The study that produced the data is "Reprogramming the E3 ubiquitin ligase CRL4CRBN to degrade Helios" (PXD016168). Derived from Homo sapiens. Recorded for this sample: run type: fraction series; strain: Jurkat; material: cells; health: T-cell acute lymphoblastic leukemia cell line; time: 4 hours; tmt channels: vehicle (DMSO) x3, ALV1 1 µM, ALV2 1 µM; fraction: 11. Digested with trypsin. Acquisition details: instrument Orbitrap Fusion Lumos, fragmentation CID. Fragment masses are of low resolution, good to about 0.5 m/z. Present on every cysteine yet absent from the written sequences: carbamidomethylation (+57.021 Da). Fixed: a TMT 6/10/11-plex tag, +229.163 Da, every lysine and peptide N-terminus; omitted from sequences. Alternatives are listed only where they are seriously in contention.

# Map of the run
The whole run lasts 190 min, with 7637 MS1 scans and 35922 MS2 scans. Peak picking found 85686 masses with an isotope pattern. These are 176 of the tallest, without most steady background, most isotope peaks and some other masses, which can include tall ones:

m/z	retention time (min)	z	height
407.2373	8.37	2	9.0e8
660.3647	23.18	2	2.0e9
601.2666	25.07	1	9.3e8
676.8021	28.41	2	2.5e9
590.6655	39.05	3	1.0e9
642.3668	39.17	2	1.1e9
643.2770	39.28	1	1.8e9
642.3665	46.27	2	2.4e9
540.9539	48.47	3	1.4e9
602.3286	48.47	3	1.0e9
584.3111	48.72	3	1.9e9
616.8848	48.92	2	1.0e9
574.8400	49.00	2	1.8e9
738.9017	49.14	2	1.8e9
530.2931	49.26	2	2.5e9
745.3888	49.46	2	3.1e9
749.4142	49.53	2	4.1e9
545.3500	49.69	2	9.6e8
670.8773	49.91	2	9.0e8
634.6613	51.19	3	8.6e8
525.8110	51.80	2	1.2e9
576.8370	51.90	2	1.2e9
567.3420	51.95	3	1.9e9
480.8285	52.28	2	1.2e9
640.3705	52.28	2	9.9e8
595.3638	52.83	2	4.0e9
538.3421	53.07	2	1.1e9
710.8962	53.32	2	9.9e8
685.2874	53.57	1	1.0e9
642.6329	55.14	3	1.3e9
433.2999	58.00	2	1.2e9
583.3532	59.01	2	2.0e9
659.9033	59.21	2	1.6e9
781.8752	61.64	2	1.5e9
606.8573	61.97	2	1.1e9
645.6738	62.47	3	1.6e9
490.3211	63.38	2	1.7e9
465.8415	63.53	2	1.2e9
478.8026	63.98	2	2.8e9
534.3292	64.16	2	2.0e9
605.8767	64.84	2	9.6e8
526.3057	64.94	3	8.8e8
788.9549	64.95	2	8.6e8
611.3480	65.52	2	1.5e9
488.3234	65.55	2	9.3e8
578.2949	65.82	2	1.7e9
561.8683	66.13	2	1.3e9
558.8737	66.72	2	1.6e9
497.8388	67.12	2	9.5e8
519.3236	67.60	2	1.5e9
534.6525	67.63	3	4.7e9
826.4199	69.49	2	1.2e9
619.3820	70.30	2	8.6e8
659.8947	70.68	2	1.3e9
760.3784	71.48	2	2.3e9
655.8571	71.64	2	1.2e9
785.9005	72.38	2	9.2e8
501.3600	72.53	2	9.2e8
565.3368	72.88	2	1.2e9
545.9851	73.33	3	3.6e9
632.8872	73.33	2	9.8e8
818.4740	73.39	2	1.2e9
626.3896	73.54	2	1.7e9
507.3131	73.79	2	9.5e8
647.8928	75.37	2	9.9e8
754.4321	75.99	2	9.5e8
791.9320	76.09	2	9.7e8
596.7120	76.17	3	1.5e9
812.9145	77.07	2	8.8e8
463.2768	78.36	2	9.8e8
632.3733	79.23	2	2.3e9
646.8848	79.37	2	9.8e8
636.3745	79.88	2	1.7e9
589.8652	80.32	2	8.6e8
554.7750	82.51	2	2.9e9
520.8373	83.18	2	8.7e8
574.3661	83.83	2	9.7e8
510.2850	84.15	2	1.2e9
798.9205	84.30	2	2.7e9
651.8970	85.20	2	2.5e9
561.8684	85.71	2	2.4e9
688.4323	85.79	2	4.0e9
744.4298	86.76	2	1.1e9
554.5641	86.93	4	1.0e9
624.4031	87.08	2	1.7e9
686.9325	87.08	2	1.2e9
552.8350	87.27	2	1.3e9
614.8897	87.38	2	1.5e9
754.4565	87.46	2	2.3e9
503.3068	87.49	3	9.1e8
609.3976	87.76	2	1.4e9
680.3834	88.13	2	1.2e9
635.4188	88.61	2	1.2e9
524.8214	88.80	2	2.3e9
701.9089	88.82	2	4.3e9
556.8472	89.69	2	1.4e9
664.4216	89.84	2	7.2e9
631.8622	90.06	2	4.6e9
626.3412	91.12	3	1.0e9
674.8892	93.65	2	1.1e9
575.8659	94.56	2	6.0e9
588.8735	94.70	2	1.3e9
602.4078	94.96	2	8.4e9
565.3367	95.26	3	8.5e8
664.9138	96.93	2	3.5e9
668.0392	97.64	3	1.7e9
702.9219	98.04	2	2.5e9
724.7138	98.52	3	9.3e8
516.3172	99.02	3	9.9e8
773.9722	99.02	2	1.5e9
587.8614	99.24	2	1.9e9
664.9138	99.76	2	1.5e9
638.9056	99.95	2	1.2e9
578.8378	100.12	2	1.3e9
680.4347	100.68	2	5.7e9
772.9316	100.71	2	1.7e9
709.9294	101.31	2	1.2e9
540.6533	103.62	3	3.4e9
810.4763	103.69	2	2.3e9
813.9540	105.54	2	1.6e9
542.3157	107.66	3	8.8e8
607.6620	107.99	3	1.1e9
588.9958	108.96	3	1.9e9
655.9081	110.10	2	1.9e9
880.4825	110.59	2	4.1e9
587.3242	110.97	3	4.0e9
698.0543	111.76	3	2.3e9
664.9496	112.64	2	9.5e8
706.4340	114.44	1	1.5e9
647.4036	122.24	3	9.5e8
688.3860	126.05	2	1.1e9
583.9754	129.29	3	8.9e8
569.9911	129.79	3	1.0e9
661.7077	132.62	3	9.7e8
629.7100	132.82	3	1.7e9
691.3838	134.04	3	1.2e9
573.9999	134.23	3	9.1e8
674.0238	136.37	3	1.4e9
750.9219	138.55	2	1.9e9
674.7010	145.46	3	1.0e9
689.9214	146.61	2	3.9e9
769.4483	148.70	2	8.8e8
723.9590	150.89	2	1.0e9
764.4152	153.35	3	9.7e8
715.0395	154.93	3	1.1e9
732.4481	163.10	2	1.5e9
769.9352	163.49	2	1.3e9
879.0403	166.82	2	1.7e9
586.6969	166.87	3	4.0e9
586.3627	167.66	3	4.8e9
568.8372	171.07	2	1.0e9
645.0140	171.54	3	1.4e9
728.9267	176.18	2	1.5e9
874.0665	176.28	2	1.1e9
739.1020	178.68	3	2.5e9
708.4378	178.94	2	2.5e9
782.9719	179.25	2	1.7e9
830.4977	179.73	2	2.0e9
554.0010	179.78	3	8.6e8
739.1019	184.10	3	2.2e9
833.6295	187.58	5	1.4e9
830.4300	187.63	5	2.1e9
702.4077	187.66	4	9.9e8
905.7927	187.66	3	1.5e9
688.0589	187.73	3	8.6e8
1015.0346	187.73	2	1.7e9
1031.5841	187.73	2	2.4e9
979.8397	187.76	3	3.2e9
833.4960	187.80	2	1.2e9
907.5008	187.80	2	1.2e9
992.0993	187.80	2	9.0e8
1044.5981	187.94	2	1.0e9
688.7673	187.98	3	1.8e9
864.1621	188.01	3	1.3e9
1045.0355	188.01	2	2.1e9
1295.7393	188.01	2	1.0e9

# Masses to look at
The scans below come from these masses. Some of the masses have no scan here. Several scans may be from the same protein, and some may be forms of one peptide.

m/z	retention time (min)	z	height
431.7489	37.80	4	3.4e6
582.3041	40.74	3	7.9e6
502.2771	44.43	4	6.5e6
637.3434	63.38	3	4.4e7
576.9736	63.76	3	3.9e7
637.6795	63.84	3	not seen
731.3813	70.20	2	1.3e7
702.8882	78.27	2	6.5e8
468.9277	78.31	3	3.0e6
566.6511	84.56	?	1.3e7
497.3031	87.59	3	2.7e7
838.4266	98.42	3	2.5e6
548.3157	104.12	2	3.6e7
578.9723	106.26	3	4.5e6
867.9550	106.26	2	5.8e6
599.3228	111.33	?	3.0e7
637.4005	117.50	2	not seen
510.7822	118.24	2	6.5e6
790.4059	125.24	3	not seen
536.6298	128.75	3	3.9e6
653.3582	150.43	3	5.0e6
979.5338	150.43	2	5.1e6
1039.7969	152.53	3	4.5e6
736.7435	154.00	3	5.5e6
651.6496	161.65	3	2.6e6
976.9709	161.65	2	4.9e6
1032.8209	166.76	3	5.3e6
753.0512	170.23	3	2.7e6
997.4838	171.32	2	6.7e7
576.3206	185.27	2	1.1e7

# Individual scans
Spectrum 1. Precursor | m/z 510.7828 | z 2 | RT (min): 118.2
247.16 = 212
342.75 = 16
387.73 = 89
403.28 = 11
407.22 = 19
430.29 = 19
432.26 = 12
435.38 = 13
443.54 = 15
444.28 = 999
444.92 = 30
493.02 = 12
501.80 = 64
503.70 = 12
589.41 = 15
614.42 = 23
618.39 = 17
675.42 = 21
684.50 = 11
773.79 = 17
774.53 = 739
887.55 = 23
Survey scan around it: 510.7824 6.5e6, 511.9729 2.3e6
Potential peptides:
1. MASRGGGR (favoured, 75%)
Fragment ions:
m/z 675.42: b4
m/z 501.80: precursor-H2O++

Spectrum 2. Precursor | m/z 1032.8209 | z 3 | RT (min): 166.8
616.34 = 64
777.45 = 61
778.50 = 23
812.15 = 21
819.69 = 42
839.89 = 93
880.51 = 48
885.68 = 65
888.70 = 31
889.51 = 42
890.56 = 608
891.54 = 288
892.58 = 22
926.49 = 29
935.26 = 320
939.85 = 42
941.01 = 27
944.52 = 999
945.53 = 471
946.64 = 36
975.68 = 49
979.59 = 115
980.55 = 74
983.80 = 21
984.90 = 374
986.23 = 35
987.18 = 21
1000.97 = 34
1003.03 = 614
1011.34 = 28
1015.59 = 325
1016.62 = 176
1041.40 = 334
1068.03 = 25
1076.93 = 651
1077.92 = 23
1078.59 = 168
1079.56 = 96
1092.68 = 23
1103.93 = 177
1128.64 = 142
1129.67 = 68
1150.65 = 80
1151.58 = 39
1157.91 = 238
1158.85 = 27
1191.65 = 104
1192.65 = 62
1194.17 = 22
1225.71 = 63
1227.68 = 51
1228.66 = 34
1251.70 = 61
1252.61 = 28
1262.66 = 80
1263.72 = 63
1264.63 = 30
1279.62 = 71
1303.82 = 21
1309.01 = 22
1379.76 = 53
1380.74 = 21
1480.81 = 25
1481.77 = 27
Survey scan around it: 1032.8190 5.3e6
Potential peptides:
1. CNCLLPYTGATCEVVLAPCAPSPCR via the M+1 peak (probable, 95%)
2. CN(+0.98)CLLPYTGATCEVVLAPCAPSPCR (outside chance, 5%)
The extra dalton could be deamidation or an isotope peak.
Fragment ions, assuming the first:
m/z 616.34: y5
m/z 944.52: y8
m/z 1015.59: y9
m/z 1128.64: y10
m/z 1227.68: y11
m/z 1103.93: y20++
m/z 777.45: b4
m/z 890.56: b5
m/z 1150.65: b7
m/z 1251.70: b8
m/z 1379.76: b10
m/z 1480.81: b11
m/z 935.26: b14++
m/z 984.90: b15++
m/z 1041.40: b16++
m/z 1076.93: b17++
m/z 778.50: b4 isotope
m/z 891.54: b5 isotope
m/z 945.53: y8 isotope
m/z 1016.62: y9 isotope
m/z 1129.67: y10 isotope
m/z 1151.58: b7 isotope
m/z 1228.66: y11 isotope
m/z 1252.61: b8 isotope
m/z 1380.74: b10 isotope
m/z 1481.77: b11 isotope

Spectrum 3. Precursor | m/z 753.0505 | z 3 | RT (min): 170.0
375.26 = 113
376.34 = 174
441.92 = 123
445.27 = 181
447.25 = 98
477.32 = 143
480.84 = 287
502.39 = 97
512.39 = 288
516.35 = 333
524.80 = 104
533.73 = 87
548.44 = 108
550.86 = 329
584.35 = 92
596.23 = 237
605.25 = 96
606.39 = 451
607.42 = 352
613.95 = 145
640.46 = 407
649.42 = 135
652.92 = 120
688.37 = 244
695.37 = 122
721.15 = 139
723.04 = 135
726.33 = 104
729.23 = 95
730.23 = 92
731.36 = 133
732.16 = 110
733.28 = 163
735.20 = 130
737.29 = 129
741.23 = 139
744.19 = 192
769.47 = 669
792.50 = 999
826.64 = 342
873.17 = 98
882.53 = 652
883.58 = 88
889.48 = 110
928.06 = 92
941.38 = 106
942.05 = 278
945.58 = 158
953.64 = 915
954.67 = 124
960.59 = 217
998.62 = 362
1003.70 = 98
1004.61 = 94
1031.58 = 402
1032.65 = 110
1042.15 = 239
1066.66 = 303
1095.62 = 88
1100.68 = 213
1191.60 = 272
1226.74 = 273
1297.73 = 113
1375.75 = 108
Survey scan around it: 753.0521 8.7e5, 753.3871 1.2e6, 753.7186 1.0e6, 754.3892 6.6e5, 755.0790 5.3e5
Potential peptides:
1. NFDWPAACIALEQHLSR (secure, 99%)
Fragment ions:
m/z 375.26: y3
m/z 512.39: y4
m/z 640.46: y5
m/z 769.47: y6
m/z 882.53: y7
m/z 441.92: y7++
m/z 953.64: y8
m/z 477.32: y8++
m/z 1066.66: y9
m/z 1226.74: y10
m/z 613.95: y10++
m/z 1297.73: y11
m/z 649.42: y11++
m/z 826.64: y14++
m/z 606.39: b3
m/z 792.50: b4
m/z 889.48: b5
m/z 960.59: b6
m/z 1031.58: b7
m/z 516.35: b7++
m/z 1191.60: b8
m/z 652.92: b9++
m/z 1375.75: b10
m/z 688.37: b10++
m/z 942.05: b14++
m/z 998.62: b15++
m/z 1042.15: b16++
m/z 883.58: y7 isotope
m/z 954.67: y8 isotope
m/z 1032.65: b7 isotope

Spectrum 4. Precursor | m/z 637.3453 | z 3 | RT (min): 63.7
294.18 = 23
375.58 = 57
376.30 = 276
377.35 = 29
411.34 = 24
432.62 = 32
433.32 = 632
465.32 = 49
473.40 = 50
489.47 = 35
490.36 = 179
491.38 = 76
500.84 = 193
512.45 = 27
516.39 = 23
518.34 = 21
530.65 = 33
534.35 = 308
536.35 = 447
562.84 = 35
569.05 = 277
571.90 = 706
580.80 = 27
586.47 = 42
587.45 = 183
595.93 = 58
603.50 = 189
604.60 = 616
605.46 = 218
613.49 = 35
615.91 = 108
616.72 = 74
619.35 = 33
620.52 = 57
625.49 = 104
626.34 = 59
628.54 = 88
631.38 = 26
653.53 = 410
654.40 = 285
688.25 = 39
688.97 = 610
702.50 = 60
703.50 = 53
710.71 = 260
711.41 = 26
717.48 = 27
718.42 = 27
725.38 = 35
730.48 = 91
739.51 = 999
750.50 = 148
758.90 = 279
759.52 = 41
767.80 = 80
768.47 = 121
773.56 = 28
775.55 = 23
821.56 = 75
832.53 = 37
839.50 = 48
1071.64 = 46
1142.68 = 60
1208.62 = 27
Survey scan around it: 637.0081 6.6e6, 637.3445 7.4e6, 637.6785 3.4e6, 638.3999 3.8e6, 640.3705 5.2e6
Potential peptides:
1. CQSLGGPAAAYATGK (secure, 99%)
Fragment ions:
m/z 376.30: y1
m/z 433.32: y2
m/z 534.35: y3
m/z 768.47: y5
m/z 839.50: y6
m/z 518.34: b2
m/z 775.55: b5
m/z 832.53: b6
m/z 465.32: b7++
m/z 500.84: b8++
m/z 1071.64: b9
m/z 536.35: b9++
m/z 1142.68: b10
m/z 571.90: b10++
m/z 688.97: b12++
m/z 739.51: b13++
m/z 767.80: b14++
m/z 516.39: y3-H2O
m/z 750.50: y5-H2O
m/z 821.56: y6-H2O
m/z 562.84: b10-H2O++
m/z 730.48: b13-H2O++
m/z 758.90: b14-H2O++
m/z 490.36: a2
m/z 587.45: y4-H2O or b3-H2O
m/z 653.53: y12++ or b11++
m/z 377.35: y1 isotope

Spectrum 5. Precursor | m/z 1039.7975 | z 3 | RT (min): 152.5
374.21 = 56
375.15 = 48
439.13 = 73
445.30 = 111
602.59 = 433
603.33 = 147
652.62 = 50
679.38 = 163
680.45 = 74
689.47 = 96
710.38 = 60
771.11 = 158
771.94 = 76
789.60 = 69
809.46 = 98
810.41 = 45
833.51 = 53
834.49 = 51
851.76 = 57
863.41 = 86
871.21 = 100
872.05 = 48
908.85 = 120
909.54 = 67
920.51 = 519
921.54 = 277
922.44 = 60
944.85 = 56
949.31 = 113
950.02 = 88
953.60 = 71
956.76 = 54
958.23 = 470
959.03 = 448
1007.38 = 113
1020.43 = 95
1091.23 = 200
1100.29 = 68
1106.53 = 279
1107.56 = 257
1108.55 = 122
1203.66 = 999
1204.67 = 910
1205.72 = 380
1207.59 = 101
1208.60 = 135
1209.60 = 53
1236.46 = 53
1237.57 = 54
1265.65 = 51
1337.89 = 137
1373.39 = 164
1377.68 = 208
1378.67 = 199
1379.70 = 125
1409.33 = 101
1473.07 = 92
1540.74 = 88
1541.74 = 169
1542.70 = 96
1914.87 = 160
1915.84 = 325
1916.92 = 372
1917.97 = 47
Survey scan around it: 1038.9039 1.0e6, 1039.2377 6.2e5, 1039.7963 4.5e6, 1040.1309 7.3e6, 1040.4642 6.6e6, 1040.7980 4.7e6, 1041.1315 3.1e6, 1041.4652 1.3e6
Potential peptides:
1. CECPSGWTGLYCDVPSVSCEVAAQR (probable, 90%)
Fragment ions:
m/z 374.21: y3
m/z 445.30: y4
m/z 833.51: y7
m/z 920.51: y8
m/z 1203.66: y11
m/z 602.59: y11++
m/z 789.60: y14++
m/z 871.21: y15++
m/z 679.38: b3
m/z 863.41: b5
m/z 1207.59: b8
m/z 1377.68: b10
m/z 689.47: b10++
m/z 1540.74: b11
m/z 771.11: b11++
m/z 908.85: b13++
m/z 1914.87: b14
m/z 958.23: b14++
m/z 1106.53: b7 or y10
m/z 680.45: b3 isotope
m/z 921.54: y8 isotope
m/z 1204.67: y11 isotope
m/z 1378.67: b10 isotope

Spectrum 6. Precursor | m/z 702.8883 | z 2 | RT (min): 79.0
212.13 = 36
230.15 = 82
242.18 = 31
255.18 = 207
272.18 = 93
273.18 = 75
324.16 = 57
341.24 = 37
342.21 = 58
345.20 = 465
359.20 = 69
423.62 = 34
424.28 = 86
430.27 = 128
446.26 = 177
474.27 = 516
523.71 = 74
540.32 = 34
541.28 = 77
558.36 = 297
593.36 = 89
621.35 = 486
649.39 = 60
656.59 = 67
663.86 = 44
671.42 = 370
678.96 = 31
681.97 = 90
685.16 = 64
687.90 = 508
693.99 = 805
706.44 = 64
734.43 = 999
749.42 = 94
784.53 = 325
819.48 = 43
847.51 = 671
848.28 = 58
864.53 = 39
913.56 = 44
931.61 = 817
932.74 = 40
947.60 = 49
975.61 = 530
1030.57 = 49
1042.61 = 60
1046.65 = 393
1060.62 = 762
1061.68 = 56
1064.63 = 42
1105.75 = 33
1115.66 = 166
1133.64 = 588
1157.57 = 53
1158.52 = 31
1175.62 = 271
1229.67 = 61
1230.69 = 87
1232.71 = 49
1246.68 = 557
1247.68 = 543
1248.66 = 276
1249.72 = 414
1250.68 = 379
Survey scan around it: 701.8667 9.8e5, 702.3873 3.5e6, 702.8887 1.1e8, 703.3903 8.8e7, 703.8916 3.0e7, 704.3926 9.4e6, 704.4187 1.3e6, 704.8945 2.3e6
Potential peptides:
1. DEFLIQASPR (secure, 99%)
Fragment ions:
m/z 272.18: y2
m/z 359.20: y3
m/z 430.27: y4
m/z 558.36: y5
m/z 671.42: y6
m/z 784.53: y7
m/z 931.61: y8
m/z 1060.62: y9
m/z 345.20: b1
m/z 474.27: b2
m/z 621.35: b3
m/z 734.43: b4
m/z 847.51: b5
m/z 975.61: b6
m/z 1046.65: b7
m/z 1133.64: b8
m/z 1230.69: b9
m/z 255.18: y2-NH3
m/z 341.24: y3-H2O
m/z 342.21: y3-NH3
m/z 540.32: y5-H2O
m/z 541.28: y5-NH3
m/z 913.56: y8-H2O
m/z 1042.61: y9-H2O
m/z 1115.66: b8-H2O
m/z 446.26: a2
m/z 593.36: a3
m/z 706.44: a4
m/z 819.48: a5
m/z 947.60: a6
m/z 693.99: precursor-H2O++
m/z 932.74: y8 isotope
m/z 1061.68: y9 isotope

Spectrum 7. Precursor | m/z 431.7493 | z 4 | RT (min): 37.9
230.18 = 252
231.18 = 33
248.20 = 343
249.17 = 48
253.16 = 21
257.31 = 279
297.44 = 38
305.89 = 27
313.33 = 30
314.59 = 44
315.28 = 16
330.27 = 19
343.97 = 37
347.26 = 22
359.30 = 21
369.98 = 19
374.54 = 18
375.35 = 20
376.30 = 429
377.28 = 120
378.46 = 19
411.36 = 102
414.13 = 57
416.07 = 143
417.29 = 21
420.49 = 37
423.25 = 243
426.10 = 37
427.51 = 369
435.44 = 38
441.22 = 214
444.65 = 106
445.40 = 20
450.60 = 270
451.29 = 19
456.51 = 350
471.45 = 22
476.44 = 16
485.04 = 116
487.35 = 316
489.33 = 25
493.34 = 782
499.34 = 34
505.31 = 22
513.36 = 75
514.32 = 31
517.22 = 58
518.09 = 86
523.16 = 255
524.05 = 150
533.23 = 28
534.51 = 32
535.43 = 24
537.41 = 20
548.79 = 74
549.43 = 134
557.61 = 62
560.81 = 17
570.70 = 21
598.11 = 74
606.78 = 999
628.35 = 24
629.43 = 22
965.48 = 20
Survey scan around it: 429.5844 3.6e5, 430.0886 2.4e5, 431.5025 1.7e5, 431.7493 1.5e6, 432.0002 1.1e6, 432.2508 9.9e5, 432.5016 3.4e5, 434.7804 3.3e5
Potential peptides:
1. NPVSAGGSSAPPPK (secure, 98%)
Fragment ions:
m/z 376.30: y1
m/z 456.51: y7++
m/z 549.43: y10++
m/z 441.22: b2
m/z 450.60: b8++
m/z 359.30: y1-NH3
m/z 423.25: b2-H2O
m/z 523.16: b3-NH3
m/z 485.04: b9-H2O++ or y8++
m/z 427.51: precursor-H2O++++
m/z 377.28: y1 isotope

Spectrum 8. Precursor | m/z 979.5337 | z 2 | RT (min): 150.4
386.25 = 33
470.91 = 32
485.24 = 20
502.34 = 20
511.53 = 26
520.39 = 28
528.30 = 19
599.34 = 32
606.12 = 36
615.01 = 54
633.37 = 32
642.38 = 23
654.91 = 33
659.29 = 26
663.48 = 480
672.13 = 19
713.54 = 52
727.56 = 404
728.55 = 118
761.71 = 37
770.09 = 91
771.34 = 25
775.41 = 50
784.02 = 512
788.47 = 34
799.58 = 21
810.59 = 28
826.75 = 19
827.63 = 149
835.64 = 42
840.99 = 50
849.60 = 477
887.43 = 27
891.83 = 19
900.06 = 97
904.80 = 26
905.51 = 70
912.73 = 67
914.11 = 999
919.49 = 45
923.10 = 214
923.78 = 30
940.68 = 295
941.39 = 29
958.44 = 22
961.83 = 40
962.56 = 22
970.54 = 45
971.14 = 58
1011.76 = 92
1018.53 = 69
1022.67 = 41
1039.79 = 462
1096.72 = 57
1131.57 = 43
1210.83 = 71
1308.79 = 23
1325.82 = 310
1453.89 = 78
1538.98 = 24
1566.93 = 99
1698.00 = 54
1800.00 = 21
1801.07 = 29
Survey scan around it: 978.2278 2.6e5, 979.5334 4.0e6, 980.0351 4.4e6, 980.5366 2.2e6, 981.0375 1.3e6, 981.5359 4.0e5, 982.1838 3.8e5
Potential peptides:
1. RVNEVIVGNDQLMEI (secure, 99%)
Fragment ions:
m/z 633.37: y5
m/z 919.49: y8
m/z 1018.53: y9
m/z 1131.57: y10
m/z 386.25: b1
m/z 599.34: b3
m/z 728.55: b4
m/z 827.63: b5
m/z 940.68: b6
m/z 1039.79: b7
m/z 1096.72: b8
m/z 1210.83: b9
m/z 1325.82: b10
m/z 663.48: b10++
m/z 1453.89: b11
m/z 727.56: b11++
m/z 1566.93: b12
m/z 784.02: b12++
m/z 1698.00: b13
m/z 849.60: b13++
m/z 914.11: b14++
m/z 810.59: b5-NH3
m/z 923.78: b6-NH3
m/z 1022.67: b7-NH3
m/z 1308.79: b10-NH3
m/z 799.58: a5
m/z 912.73: a6
m/z 1011.76: a7
m/z 1538.98: a12

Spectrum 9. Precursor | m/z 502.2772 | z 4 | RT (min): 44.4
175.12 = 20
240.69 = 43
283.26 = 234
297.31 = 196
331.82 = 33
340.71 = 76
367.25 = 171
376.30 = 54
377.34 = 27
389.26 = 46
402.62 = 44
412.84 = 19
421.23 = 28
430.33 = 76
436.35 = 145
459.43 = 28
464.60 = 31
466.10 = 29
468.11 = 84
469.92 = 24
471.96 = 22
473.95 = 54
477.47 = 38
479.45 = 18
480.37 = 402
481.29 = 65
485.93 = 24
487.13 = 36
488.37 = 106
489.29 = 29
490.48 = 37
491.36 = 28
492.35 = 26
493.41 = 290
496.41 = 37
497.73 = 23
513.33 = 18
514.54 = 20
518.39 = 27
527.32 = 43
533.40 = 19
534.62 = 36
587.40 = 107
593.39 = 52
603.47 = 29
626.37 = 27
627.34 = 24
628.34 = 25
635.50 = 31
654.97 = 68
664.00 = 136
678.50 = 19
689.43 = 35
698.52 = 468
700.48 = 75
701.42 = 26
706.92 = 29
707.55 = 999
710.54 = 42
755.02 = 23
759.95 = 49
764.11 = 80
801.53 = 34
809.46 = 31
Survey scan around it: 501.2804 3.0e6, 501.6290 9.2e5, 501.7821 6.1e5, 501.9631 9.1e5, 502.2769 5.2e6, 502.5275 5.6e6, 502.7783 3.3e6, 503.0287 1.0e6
Potential peptides:
1. HIISGSEDHTLVVVDR (secure, 99%)
Fragment ions:
m/z 175.12: y1
m/z 389.26: y3
m/z 488.37: y4
m/z 587.40: y5
m/z 700.48: y6
m/z 801.53: y7
m/z 469.92: y8++
m/z 527.32: y9++
m/z 635.50: y11++
m/z 664.00: y12++
m/z 707.55: y13++
m/z 764.11: y14++
m/z 367.25: b1
m/z 480.37: b2
m/z 593.39: b3
m/z 297.31: b3++
m/z 603.47: b9++
m/z 436.35: b10+++
m/z 710.54: b11++
m/z 759.95: b12++
m/z 809.46: b13++
m/z 698.52: y13-H2O++
m/z 481.29: b2 isotope
m/z 489.29: y4 isotope

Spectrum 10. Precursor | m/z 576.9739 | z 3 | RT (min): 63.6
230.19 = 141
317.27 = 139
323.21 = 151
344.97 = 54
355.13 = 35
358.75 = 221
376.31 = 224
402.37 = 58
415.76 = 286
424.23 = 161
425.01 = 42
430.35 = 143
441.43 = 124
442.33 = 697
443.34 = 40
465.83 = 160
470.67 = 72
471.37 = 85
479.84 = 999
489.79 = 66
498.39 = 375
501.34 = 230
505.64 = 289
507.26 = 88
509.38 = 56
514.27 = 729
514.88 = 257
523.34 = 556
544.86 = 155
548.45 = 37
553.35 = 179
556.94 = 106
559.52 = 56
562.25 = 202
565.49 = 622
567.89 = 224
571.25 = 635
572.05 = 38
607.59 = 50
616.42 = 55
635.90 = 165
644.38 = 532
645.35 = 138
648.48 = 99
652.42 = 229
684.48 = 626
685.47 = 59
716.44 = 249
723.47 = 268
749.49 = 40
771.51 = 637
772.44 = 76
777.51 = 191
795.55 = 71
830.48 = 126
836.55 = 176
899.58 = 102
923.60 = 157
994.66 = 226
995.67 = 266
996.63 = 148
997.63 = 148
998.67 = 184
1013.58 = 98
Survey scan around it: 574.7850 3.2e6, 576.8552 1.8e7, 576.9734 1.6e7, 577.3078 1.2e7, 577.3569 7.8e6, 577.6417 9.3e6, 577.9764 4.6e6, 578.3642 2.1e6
Potential peptides:
1. MHFANQSIEPLGR (secure, 99%)
Fragment ions:
m/z 442.33: y4
m/z 684.48: y6
m/z 771.51: y7
m/z 899.58: y8
m/z 1013.58: y9
m/z 507.26: y9++
m/z 616.42: y11++
m/z 498.39: b2
m/z 323.21: b3++
m/z 716.44: b4
m/z 358.75: b4++
m/z 830.48: b5
m/z 415.76: b5++
m/z 479.84: b6++
m/z 523.34: b7++
m/z 644.38: b9++
m/z 749.49: b11++
m/z 553.35: y5-H2O
m/z 441.43: y8-H2O++
m/z 514.27: b7-H2O++
m/z 443.34: y4 isotope
m/z 685.47: y6 isotope
m/z 772.44: y7 isotope

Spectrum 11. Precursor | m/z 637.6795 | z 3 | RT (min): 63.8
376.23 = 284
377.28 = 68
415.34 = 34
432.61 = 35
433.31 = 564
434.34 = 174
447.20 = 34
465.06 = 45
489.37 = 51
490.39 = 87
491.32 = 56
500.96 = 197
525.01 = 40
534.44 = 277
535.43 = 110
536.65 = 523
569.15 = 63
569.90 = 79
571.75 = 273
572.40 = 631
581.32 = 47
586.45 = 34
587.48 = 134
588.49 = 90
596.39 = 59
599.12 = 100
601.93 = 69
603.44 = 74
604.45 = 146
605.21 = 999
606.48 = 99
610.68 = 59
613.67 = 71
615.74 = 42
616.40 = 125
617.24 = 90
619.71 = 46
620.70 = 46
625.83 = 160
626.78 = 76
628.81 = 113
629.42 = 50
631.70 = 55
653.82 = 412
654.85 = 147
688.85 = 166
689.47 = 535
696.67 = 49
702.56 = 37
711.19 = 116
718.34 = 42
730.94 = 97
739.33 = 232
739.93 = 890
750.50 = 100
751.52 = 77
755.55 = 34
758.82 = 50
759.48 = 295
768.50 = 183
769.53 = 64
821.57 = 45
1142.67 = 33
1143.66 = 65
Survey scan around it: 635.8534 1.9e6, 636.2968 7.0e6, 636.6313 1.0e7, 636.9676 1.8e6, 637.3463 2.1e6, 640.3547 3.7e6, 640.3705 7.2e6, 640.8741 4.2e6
Potential peptides:
1. CQSLGGPAAAYATGK via the M+1 peak (secure, 99%)
Fragment ions:
m/z 376.23: y1
m/z 433.31: y2
m/z 534.44: y3
m/z 768.50: y5
m/z 718.34: b4
m/z 500.96: b8++
m/z 536.65: b9++
m/z 1142.67: b10
m/z 571.75: b10++
m/z 688.85: b12++
m/z 739.33: b13++
m/z 415.34: y2-H2O
m/z 750.50: y5-H2O
m/z 490.39: a2
m/z 605.21: b3 or y4
m/z 653.82: y12++ or b11++
m/z 377.28: y1 isotope
m/z 434.34: y2 isotope
m/z 535.43: y3 isotope
m/z 769.53: y5 isotope

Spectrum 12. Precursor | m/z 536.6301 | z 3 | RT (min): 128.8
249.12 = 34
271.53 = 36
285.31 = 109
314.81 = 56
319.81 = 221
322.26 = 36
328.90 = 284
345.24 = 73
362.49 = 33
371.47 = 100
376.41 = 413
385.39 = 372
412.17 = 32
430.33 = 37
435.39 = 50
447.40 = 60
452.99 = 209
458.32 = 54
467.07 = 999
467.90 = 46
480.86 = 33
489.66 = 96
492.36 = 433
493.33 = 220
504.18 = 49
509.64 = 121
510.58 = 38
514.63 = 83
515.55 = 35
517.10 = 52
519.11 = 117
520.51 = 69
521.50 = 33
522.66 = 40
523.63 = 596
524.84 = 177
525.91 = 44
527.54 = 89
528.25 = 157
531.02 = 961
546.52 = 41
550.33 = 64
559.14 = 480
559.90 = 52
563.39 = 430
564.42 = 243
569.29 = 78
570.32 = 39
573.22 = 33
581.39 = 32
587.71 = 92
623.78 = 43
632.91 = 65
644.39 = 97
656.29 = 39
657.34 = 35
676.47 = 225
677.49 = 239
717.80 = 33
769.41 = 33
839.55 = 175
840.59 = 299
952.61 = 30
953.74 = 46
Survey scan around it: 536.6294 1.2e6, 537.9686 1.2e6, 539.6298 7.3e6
Potential peptides:
1. N(+0.98)SHSLYLAGIFR (probable, 95%)
Fragment ions:
m/z 322.26: y2
m/z 435.39: y3
m/z 492.36: y4
m/z 563.39: y5
m/z 676.47: y6
m/z 839.55: y7
m/z 952.61: y8
m/z 520.51: y9++
m/z 345.24: b1
m/z 569.29: b3
m/z 285.31: b3++
m/z 656.29: b4
m/z 328.90: b4++
m/z 769.41: b5
m/z 385.39: b5++
m/z 467.07: b6++
m/z 523.63: b7++
m/z 559.14: b8++
m/z 587.71: b9++
m/z 531.02: precursor-H2O+++
m/z 570.32: b3 isotope

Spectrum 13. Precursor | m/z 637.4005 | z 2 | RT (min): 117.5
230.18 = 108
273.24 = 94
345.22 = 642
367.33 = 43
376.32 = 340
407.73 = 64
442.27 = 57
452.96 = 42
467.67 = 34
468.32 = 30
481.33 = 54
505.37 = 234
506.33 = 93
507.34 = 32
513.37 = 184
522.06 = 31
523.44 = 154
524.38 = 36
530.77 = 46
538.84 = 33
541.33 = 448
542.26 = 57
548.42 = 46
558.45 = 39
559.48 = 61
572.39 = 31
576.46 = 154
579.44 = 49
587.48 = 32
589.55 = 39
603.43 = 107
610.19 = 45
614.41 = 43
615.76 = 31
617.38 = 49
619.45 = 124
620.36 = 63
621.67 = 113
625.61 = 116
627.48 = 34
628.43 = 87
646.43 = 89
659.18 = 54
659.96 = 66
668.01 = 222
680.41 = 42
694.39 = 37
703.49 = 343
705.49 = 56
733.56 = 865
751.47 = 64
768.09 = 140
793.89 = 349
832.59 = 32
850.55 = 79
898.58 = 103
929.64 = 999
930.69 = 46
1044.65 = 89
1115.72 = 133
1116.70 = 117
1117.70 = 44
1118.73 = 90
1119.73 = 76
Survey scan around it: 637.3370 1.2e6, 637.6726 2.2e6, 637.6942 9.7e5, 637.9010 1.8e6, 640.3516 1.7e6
Potential peptides:
1. DPVPLFK (secure, 98%)
Fragment ions:
m/z 376.32: y1
m/z 733.56: y4
m/z 367.33: y4++
m/z 832.59: y5
m/z 929.64: y6
m/z 345.22: b1
m/z 442.27: b2
m/z 541.33: b3
m/z 751.47: b5
m/z 898.58: b6
m/z 505.37: y2-H2O
m/z 619.45: y3-NH3
m/z 513.37: a3
m/z 523.44: y2 or b3-H2O
m/z 628.43: precursor-H2O++
m/z 542.26: b3 isotope
m/z 930.69: y6 isotope

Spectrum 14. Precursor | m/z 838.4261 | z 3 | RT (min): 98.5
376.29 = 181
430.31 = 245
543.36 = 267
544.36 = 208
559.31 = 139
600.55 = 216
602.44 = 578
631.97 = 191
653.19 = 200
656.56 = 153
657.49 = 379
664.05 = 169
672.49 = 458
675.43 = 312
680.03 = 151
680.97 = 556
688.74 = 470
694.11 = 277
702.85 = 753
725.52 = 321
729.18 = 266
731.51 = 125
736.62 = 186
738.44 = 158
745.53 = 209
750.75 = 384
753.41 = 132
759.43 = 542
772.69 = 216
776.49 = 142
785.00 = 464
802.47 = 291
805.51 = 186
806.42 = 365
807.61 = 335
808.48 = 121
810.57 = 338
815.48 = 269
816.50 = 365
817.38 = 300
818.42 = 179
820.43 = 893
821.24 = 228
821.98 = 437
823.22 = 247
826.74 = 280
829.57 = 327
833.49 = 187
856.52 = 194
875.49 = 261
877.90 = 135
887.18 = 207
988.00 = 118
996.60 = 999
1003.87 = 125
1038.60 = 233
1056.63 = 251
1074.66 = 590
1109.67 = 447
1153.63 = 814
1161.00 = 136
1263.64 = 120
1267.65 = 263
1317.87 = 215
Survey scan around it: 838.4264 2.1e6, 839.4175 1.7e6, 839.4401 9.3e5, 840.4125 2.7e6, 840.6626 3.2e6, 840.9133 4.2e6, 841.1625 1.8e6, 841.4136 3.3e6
Potential peptides:
1. FIEAGQYN(+0.98)NHLYGTSVQSVR (probable, 85%)
Fragment ions:
m/z 675.43: y6
m/z 776.49: y7
m/z 833.49: y8
m/z 996.60: y9
m/z 1109.67: y10
m/z 680.97: y12++
m/z 738.44: y13++
m/z 875.49: b6
m/z 1038.60: b7
m/z 1153.63: b8
m/z 1267.65: b9
m/z 702.85: b10++
m/z 759.43: b11++
m/z 815.48: y8-H2O
m/z 694.11: b10-H2O++

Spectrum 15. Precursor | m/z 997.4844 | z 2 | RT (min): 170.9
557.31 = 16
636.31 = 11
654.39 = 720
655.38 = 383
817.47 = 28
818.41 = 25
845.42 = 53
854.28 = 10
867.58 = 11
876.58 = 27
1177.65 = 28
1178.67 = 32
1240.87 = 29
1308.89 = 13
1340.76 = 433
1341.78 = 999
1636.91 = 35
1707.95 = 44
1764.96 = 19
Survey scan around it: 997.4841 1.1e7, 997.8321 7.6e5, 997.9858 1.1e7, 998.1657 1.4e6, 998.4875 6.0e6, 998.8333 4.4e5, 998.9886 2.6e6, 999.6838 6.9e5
Potential peptides:
1. SDLFQEDLYPPTAGPD (uncertain, 60%)
Fragment ions:
m/z 557.31: y6
m/z 654.39: y7
m/z 817.47: y8
m/z 1177.65: b8
m/z 1340.76: b9
m/z 636.31: y7-H2O
m/z 655.38: y7 isotope

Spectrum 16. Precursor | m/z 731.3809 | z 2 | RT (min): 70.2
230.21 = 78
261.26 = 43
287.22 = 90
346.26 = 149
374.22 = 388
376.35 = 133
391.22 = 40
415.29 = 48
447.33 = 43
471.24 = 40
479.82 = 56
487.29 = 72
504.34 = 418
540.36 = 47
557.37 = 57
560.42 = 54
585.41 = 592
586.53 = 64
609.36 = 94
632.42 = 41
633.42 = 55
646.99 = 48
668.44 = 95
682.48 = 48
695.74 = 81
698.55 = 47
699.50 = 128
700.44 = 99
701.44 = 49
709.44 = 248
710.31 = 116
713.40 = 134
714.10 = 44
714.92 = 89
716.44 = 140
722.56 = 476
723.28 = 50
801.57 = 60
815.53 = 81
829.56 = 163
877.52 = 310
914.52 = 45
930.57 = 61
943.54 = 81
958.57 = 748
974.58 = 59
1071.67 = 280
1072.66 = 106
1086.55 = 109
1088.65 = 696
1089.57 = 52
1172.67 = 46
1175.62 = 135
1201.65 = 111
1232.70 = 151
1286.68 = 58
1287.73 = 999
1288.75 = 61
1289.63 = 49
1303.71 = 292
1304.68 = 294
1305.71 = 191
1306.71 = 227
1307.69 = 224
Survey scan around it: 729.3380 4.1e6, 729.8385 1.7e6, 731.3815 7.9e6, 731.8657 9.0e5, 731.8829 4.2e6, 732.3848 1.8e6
Potential peptides:
1. GSPNPFEITDR (secure, 99%)
Fragment ions:
m/z 391.22: y3
m/z 504.34: y4
m/z 633.42: y5
m/z 877.52: y7
m/z 1088.65: y9
m/z 1175.62: y10
m/z 287.22: b1
m/z 374.22: b2
m/z 471.24: b3
m/z 585.41: b4
m/z 682.48: b5
m/z 829.56: b6
m/z 958.57: b7
m/z 1071.67: b8
m/z 1172.67: b9
m/z 1287.73: b10
m/z 974.58: y8-NH3
m/z 346.26: a2
m/z 557.37: a4
m/z 801.57: a6
m/z 930.57: a7
m/z 722.56: precursor-H2O++
m/z 586.53: b4 isotope
m/z 1072.66: b8 isotope
m/z 1089.57: y9 isotope
m/z 1288.75: b10 isotope

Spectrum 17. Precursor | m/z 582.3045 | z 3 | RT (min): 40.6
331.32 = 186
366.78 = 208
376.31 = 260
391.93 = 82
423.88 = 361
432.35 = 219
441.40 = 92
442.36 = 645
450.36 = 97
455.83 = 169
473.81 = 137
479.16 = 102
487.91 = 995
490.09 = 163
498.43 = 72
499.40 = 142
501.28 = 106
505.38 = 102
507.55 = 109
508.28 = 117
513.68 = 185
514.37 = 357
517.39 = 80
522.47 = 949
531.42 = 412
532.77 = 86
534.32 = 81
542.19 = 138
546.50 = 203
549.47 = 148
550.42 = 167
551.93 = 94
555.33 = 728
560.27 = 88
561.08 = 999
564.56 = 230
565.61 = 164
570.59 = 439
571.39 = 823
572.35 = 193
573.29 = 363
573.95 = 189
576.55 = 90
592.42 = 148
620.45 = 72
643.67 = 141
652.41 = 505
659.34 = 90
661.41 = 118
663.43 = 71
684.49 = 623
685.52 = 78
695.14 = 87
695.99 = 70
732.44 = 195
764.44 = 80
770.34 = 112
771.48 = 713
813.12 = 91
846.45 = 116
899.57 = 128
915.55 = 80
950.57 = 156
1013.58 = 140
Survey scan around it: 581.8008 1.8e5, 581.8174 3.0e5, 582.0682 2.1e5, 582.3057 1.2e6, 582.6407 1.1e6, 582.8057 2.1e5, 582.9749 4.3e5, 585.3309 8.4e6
Relative to scan 10, this peptide measures about 15.99 Da heavier. Shared peaks include that scan's y4, y6, y7, y8, y9 and y9++. Moved by the same mass, divided by the ion's charge: scan 10's b2 to 514.37, b3++ to 331.32, b4 to 732.44, b4++ to 366.78, b5 to 846.45.
Potential peptides:
1. M(+15.99)HFANQSIEPLGR (secure, 99%)
Fragment ions:
m/z 442.36: y4
m/z 571.39: y5
m/z 684.49: y6
m/z 771.48: y7
m/z 899.57: y8
m/z 450.36: y8++
m/z 1013.58: y9
m/z 507.55: y9++
m/z 514.37: b2
m/z 661.41: b3
m/z 331.32: b3++
m/z 732.44: b4
m/z 366.78: b4++
m/z 846.45: b5
m/z 423.88: b5++
m/z 487.91: b6++
m/z 531.42: b7++
m/z 652.41: b9++
m/z 498.43: y9-H2O++
m/z 522.47: b7-H2O++
m/z 576.55: precursor-H2O+++
m/z 572.35: y5 isotope
m/z 685.52: y6 isotope

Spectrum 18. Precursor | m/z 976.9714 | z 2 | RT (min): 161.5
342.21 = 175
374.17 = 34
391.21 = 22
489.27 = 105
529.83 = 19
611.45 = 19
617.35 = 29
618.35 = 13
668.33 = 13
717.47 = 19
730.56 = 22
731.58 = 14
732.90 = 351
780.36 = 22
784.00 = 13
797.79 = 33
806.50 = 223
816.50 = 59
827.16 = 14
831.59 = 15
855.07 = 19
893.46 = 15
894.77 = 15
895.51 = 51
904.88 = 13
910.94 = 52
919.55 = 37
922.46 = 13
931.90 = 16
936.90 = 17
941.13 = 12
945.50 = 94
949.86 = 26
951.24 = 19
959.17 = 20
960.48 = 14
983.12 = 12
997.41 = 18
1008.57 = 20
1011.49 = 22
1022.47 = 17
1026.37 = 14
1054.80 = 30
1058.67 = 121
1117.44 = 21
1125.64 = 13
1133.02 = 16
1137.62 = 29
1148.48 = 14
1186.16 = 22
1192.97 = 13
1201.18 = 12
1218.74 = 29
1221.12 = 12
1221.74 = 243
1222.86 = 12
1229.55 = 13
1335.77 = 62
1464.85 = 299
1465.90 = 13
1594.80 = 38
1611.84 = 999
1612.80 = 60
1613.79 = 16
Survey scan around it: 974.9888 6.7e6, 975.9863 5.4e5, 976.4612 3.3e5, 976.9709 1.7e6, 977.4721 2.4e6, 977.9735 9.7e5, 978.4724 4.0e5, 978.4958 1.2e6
Potential peptides:
1. QETEVELYNEFPEP (secure, 99%)
Fragment ions:
m/z 342.21: y3
m/z 489.27: y4
m/z 895.51: y7
m/z 1137.62: y9
m/z 816.50: b5
m/z 945.50: b6
m/z 1058.67: b7
m/z 1221.74: b8
m/z 1335.77: b9
m/z 1464.85: b10
m/z 1611.84: b11
m/z 1218.74: y10-H2O
m/z 1594.80: b11-NH3
m/z 1222.86: b8 isotope
m/z 1465.90: b10 isotope
m/z 1612.80: b11 isotope

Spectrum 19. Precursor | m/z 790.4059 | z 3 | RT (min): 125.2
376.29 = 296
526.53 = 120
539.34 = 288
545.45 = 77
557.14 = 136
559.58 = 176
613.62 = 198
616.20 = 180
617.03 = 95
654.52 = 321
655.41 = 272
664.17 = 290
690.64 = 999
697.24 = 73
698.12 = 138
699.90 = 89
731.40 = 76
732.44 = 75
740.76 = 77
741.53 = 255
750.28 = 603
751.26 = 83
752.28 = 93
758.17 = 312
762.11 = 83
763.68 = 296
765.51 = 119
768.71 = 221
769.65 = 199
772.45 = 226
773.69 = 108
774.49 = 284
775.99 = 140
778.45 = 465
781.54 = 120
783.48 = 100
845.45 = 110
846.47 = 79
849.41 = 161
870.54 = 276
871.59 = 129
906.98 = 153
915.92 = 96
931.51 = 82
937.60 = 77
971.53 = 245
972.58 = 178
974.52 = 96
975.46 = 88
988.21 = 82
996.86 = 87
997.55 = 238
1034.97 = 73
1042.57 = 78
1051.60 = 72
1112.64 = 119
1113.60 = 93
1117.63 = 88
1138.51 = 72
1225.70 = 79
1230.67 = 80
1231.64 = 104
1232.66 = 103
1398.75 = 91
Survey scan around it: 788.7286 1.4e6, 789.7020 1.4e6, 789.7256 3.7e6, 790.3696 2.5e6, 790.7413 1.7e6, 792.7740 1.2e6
Potential peptides:
1. M(+15.99)ATYLTGELTATSEDYK via the M+1 peak (secure, 99%)
Fragment ions:
m/z 376.29: y1
m/z 539.34: y2
m/z 654.52: y3
m/z 783.48: y4
m/z 870.54: y5
m/z 971.53: y6
m/z 1042.57: y7
m/z 772.45: y12++
m/z 1112.64: b8
m/z 557.14: b8++
m/z 1225.70: b9
m/z 613.62: b9++
m/z 664.17: b10++
m/z 750.28: b12++
m/z 915.92: b15++
m/z 690.64: b11-H2O++
m/z 996.86: y16++ or b16++
m/z 871.59: y5 isotope
m/z 972.58: y6 isotope
m/z 1113.60: b8 isotope

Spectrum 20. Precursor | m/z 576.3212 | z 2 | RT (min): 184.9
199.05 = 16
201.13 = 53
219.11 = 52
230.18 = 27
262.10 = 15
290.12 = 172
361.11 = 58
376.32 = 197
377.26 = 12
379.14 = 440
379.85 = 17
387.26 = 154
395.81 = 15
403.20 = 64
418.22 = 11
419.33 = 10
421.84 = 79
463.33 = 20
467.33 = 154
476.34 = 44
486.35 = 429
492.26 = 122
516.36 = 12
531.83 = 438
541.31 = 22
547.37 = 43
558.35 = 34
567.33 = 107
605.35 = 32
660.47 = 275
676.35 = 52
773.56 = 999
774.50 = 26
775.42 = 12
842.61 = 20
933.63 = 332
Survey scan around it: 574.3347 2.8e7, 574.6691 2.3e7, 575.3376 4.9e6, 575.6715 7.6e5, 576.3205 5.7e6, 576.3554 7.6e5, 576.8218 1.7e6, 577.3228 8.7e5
Potential peptides:
1. FVALICEA (secure, 99%)
Fragment ions:
m/z 219.11: y2
m/z 379.14: y3
m/z 492.26: y4
m/z 605.35: y5
m/z 676.35: y6
m/z 476.34: b2
m/z 547.37: b3
m/z 660.47: b4
m/z 773.56: b5
m/z 933.63: b6
m/z 201.13: y2-H2O
m/z 361.11: y3-H2O
m/z 567.33: precursor-H2O++
m/z 774.50: b5 isotope

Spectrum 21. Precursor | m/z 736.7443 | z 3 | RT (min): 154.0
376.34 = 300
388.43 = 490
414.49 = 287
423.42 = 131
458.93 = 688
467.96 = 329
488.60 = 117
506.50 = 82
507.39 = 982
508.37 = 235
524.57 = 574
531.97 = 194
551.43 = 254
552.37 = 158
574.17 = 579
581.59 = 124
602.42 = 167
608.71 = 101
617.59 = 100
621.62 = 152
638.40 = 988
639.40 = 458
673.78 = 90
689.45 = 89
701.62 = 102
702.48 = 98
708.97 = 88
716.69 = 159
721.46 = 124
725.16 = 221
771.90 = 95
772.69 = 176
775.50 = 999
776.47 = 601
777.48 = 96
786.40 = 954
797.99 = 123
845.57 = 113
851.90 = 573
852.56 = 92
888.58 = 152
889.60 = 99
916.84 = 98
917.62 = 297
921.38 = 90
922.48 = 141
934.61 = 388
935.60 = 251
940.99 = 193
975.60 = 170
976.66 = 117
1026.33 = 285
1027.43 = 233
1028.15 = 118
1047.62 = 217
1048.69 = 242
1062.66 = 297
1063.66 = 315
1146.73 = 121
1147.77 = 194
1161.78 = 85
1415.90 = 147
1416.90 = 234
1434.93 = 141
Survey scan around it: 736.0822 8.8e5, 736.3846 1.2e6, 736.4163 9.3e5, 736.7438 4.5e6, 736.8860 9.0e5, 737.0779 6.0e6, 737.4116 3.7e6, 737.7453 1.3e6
Potential peptides:
1. VSSVSSSALVSSLHMMK (secure, 99%)
Fragment ions:
m/z 376.34: y1
m/z 507.39: y2
m/z 638.40: y3
m/z 775.50: y4
m/z 888.58: y5
m/z 975.60: y6
m/z 1062.66: y7
m/z 531.97: y7++
m/z 1161.78: y8
m/z 581.59: y8++
m/z 673.78: y10++
m/z 602.42: b4
m/z 689.45: b5
m/z 934.61: b8
m/z 467.96: b8++
m/z 1047.62: b9
m/z 524.57: b9++
m/z 1146.73: b10
m/z 574.17: b10++
m/z 617.59: b11++
m/z 786.40: b14++
m/z 851.90: b15++
m/z 845.57: b7-H2O
m/z 458.93: b8-H2O++
m/z 388.43: a2 or y4++
m/z 1415.90: b13-H2O or y11-NH3
m/z 508.37: y2 isotope
m/z 639.40: y3 isotope
m/z 889.60: y5 isotope
m/z 935.60: b8 isotope
m/z 976.66: y6 isotope

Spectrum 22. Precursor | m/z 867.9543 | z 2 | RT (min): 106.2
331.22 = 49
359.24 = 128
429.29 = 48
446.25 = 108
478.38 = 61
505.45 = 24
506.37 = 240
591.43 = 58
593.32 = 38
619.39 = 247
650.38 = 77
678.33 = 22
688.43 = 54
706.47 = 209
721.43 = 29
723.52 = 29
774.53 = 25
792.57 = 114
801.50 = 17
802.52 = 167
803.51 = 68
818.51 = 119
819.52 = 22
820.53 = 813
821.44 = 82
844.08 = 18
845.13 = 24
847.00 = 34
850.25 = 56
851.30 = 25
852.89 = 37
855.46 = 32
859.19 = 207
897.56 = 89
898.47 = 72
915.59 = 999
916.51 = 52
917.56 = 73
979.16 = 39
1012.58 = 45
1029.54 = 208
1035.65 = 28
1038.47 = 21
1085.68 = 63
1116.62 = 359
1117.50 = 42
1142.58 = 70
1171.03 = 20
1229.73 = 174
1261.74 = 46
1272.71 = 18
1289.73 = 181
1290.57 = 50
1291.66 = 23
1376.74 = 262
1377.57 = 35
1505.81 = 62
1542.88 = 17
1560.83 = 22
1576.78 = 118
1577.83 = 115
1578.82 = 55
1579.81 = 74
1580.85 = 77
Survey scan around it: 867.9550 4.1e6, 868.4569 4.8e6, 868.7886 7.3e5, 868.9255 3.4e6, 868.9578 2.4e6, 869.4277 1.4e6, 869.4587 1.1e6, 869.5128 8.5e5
Potential peptides:
1. EFLSNPPAGFPSSR (secure, 99%)
Fragment ions:
m/z 446.25: y4
m/z 593.32: y5
m/z 650.38: y6
m/z 721.43: y7
m/z 818.51: y8
m/z 915.59: y9
m/z 1029.54: y10
m/z 1116.62: y11
m/z 1229.73: y12
m/z 1376.74: y13
m/z 359.24: b1
m/z 506.37: b2
m/z 619.39: b3
m/z 706.47: b4
m/z 820.53: b5
m/z 917.56: b6
m/z 1085.68: b8
m/z 1142.58: b9
m/z 1289.73: b10
m/z 1560.83: b13
m/z 429.29: y4-NH3
m/z 801.50: y8-NH3
m/z 897.56: y9-H2O
m/z 1012.58: y10-NH3
m/z 688.43: b4-H2O
m/z 802.52: b5-H2O
m/z 1272.71: b10-NH3
m/z 1542.88: b13-H2O
m/z 478.38: a2
m/z 591.43: a3
m/z 792.57: a5
m/z 1261.74: a10
m/z 859.19: precursor-H2O++
m/z 819.52: y8 isotope
m/z 821.44: b5 isotope
m/z 916.51: y9 isotope
m/z 1117.50: y11 isotope
m/z 1290.57: b10 isotope
m/z 1377.57: y13 isotope

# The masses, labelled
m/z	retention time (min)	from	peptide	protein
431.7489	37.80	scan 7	NPVSAGGSSAPPPK	PRR12
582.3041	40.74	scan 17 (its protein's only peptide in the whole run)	M(+15.99)HFANQSIEPLGR	CFAP36 (rests on one peptide)
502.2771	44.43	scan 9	HIISGSEDHTLVVVDR	FBXW9
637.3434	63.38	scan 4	CQSLGGPAAAYATGK	PRR12
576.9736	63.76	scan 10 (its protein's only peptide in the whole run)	MHFANQSIEPLGR	CFAP36 (rests on one peptide)
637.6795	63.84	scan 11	CQSLGGPAAAYATGK via the M+1 peak	PRR12
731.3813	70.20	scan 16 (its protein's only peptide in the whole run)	GSPNPFEITDR	TMEM104 (rests on one peptide)
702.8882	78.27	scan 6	DEFLIQASPR	RAB7A
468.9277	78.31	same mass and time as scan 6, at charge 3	DEFLIQASPR	RAB7A
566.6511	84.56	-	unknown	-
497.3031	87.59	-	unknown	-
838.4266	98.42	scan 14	FIEAGQYN(+0.98)NHLYGTSVQSVR	DLG1
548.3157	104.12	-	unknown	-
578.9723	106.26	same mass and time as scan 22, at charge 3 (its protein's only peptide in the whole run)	EFLSNPPAGFPSSR	ESPL1 (rests on one peptide)
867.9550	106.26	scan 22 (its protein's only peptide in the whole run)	EFLSNPPAGFPSSR	ESPL1 (rests on one peptide)
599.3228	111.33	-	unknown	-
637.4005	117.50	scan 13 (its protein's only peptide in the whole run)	DPVPLFK	MRPL28 (rests on one peptide)
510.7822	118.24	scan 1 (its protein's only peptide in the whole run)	MASRGGGR (uncertain)	POLR3GL, if the peptide is right (rests on one peptide)
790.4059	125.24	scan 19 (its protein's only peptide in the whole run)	M(+15.99)ATYLTGELTATSEDYK via the M+1 peak	BLOC1S2 (rests on one peptide)
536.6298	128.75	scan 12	N(+0.98)SHSLYLAGIFR	COPG2
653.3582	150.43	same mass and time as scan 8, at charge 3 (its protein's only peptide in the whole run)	RVNEVIVGNDQLMEI	EIF2B3 (rests on one peptide)
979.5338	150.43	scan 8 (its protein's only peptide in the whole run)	RVNEVIVGNDQLMEI	EIF2B3 (rests on one peptide)
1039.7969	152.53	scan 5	CECPSGWTGLYCDVPSVSCEVAAQR	NOTCH1
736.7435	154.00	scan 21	VSSVSSSALVSSLHMMK	COPG2
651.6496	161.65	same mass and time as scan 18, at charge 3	QETEVELYNEFPEP	RAB7A
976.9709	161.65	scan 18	QETEVELYNEFPEP	RAB7A
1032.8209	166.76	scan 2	CNCLLPYTGATCEVVLAPCAPSPCR via the M+1 peak	NOTCH1
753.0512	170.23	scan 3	NFDWPAACIALEQHLSR	FBXW9
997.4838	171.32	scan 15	SDLFQEDLYPPTAGPD (uncertain)	CORO1A, if the peptide is right
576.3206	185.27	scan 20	FVALICEA	CORO1A

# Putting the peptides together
- Scans 2 and 5: 2 peptides of Neurogenic locus notch homolog protein 1 (NOTCH1, P46531). These scans cover residues 815-839 and 1083-1107 of its 2555 residues.
- Scans 3 and 9: 2 peptides of F-box/WD repeat-containing protein 9 (FBXW9, Q5XUX1). These scans cover residues 139-155 and 319-334 of its 458 residues.
- Scans 4, 7 and 11: 2 peptides of Proline-rich protein 12 (PRR12, Q9ULL5). These scans cover residues 417-431 and 1682-1695 of its 2036 residues.
- Scans 6 and 18: 2 peptides of Ras-related protein Rab-7a (RAB7A, P51149). These scans cover residues 104-113 and 176-189 of its 207 residues.
- Scans 12 and 21: 2 peptides of Coatomer subunit gamma-2 (COPG2, Q9UBF2). These scans cover residues 152-168 and 821-832 of its 871 residues.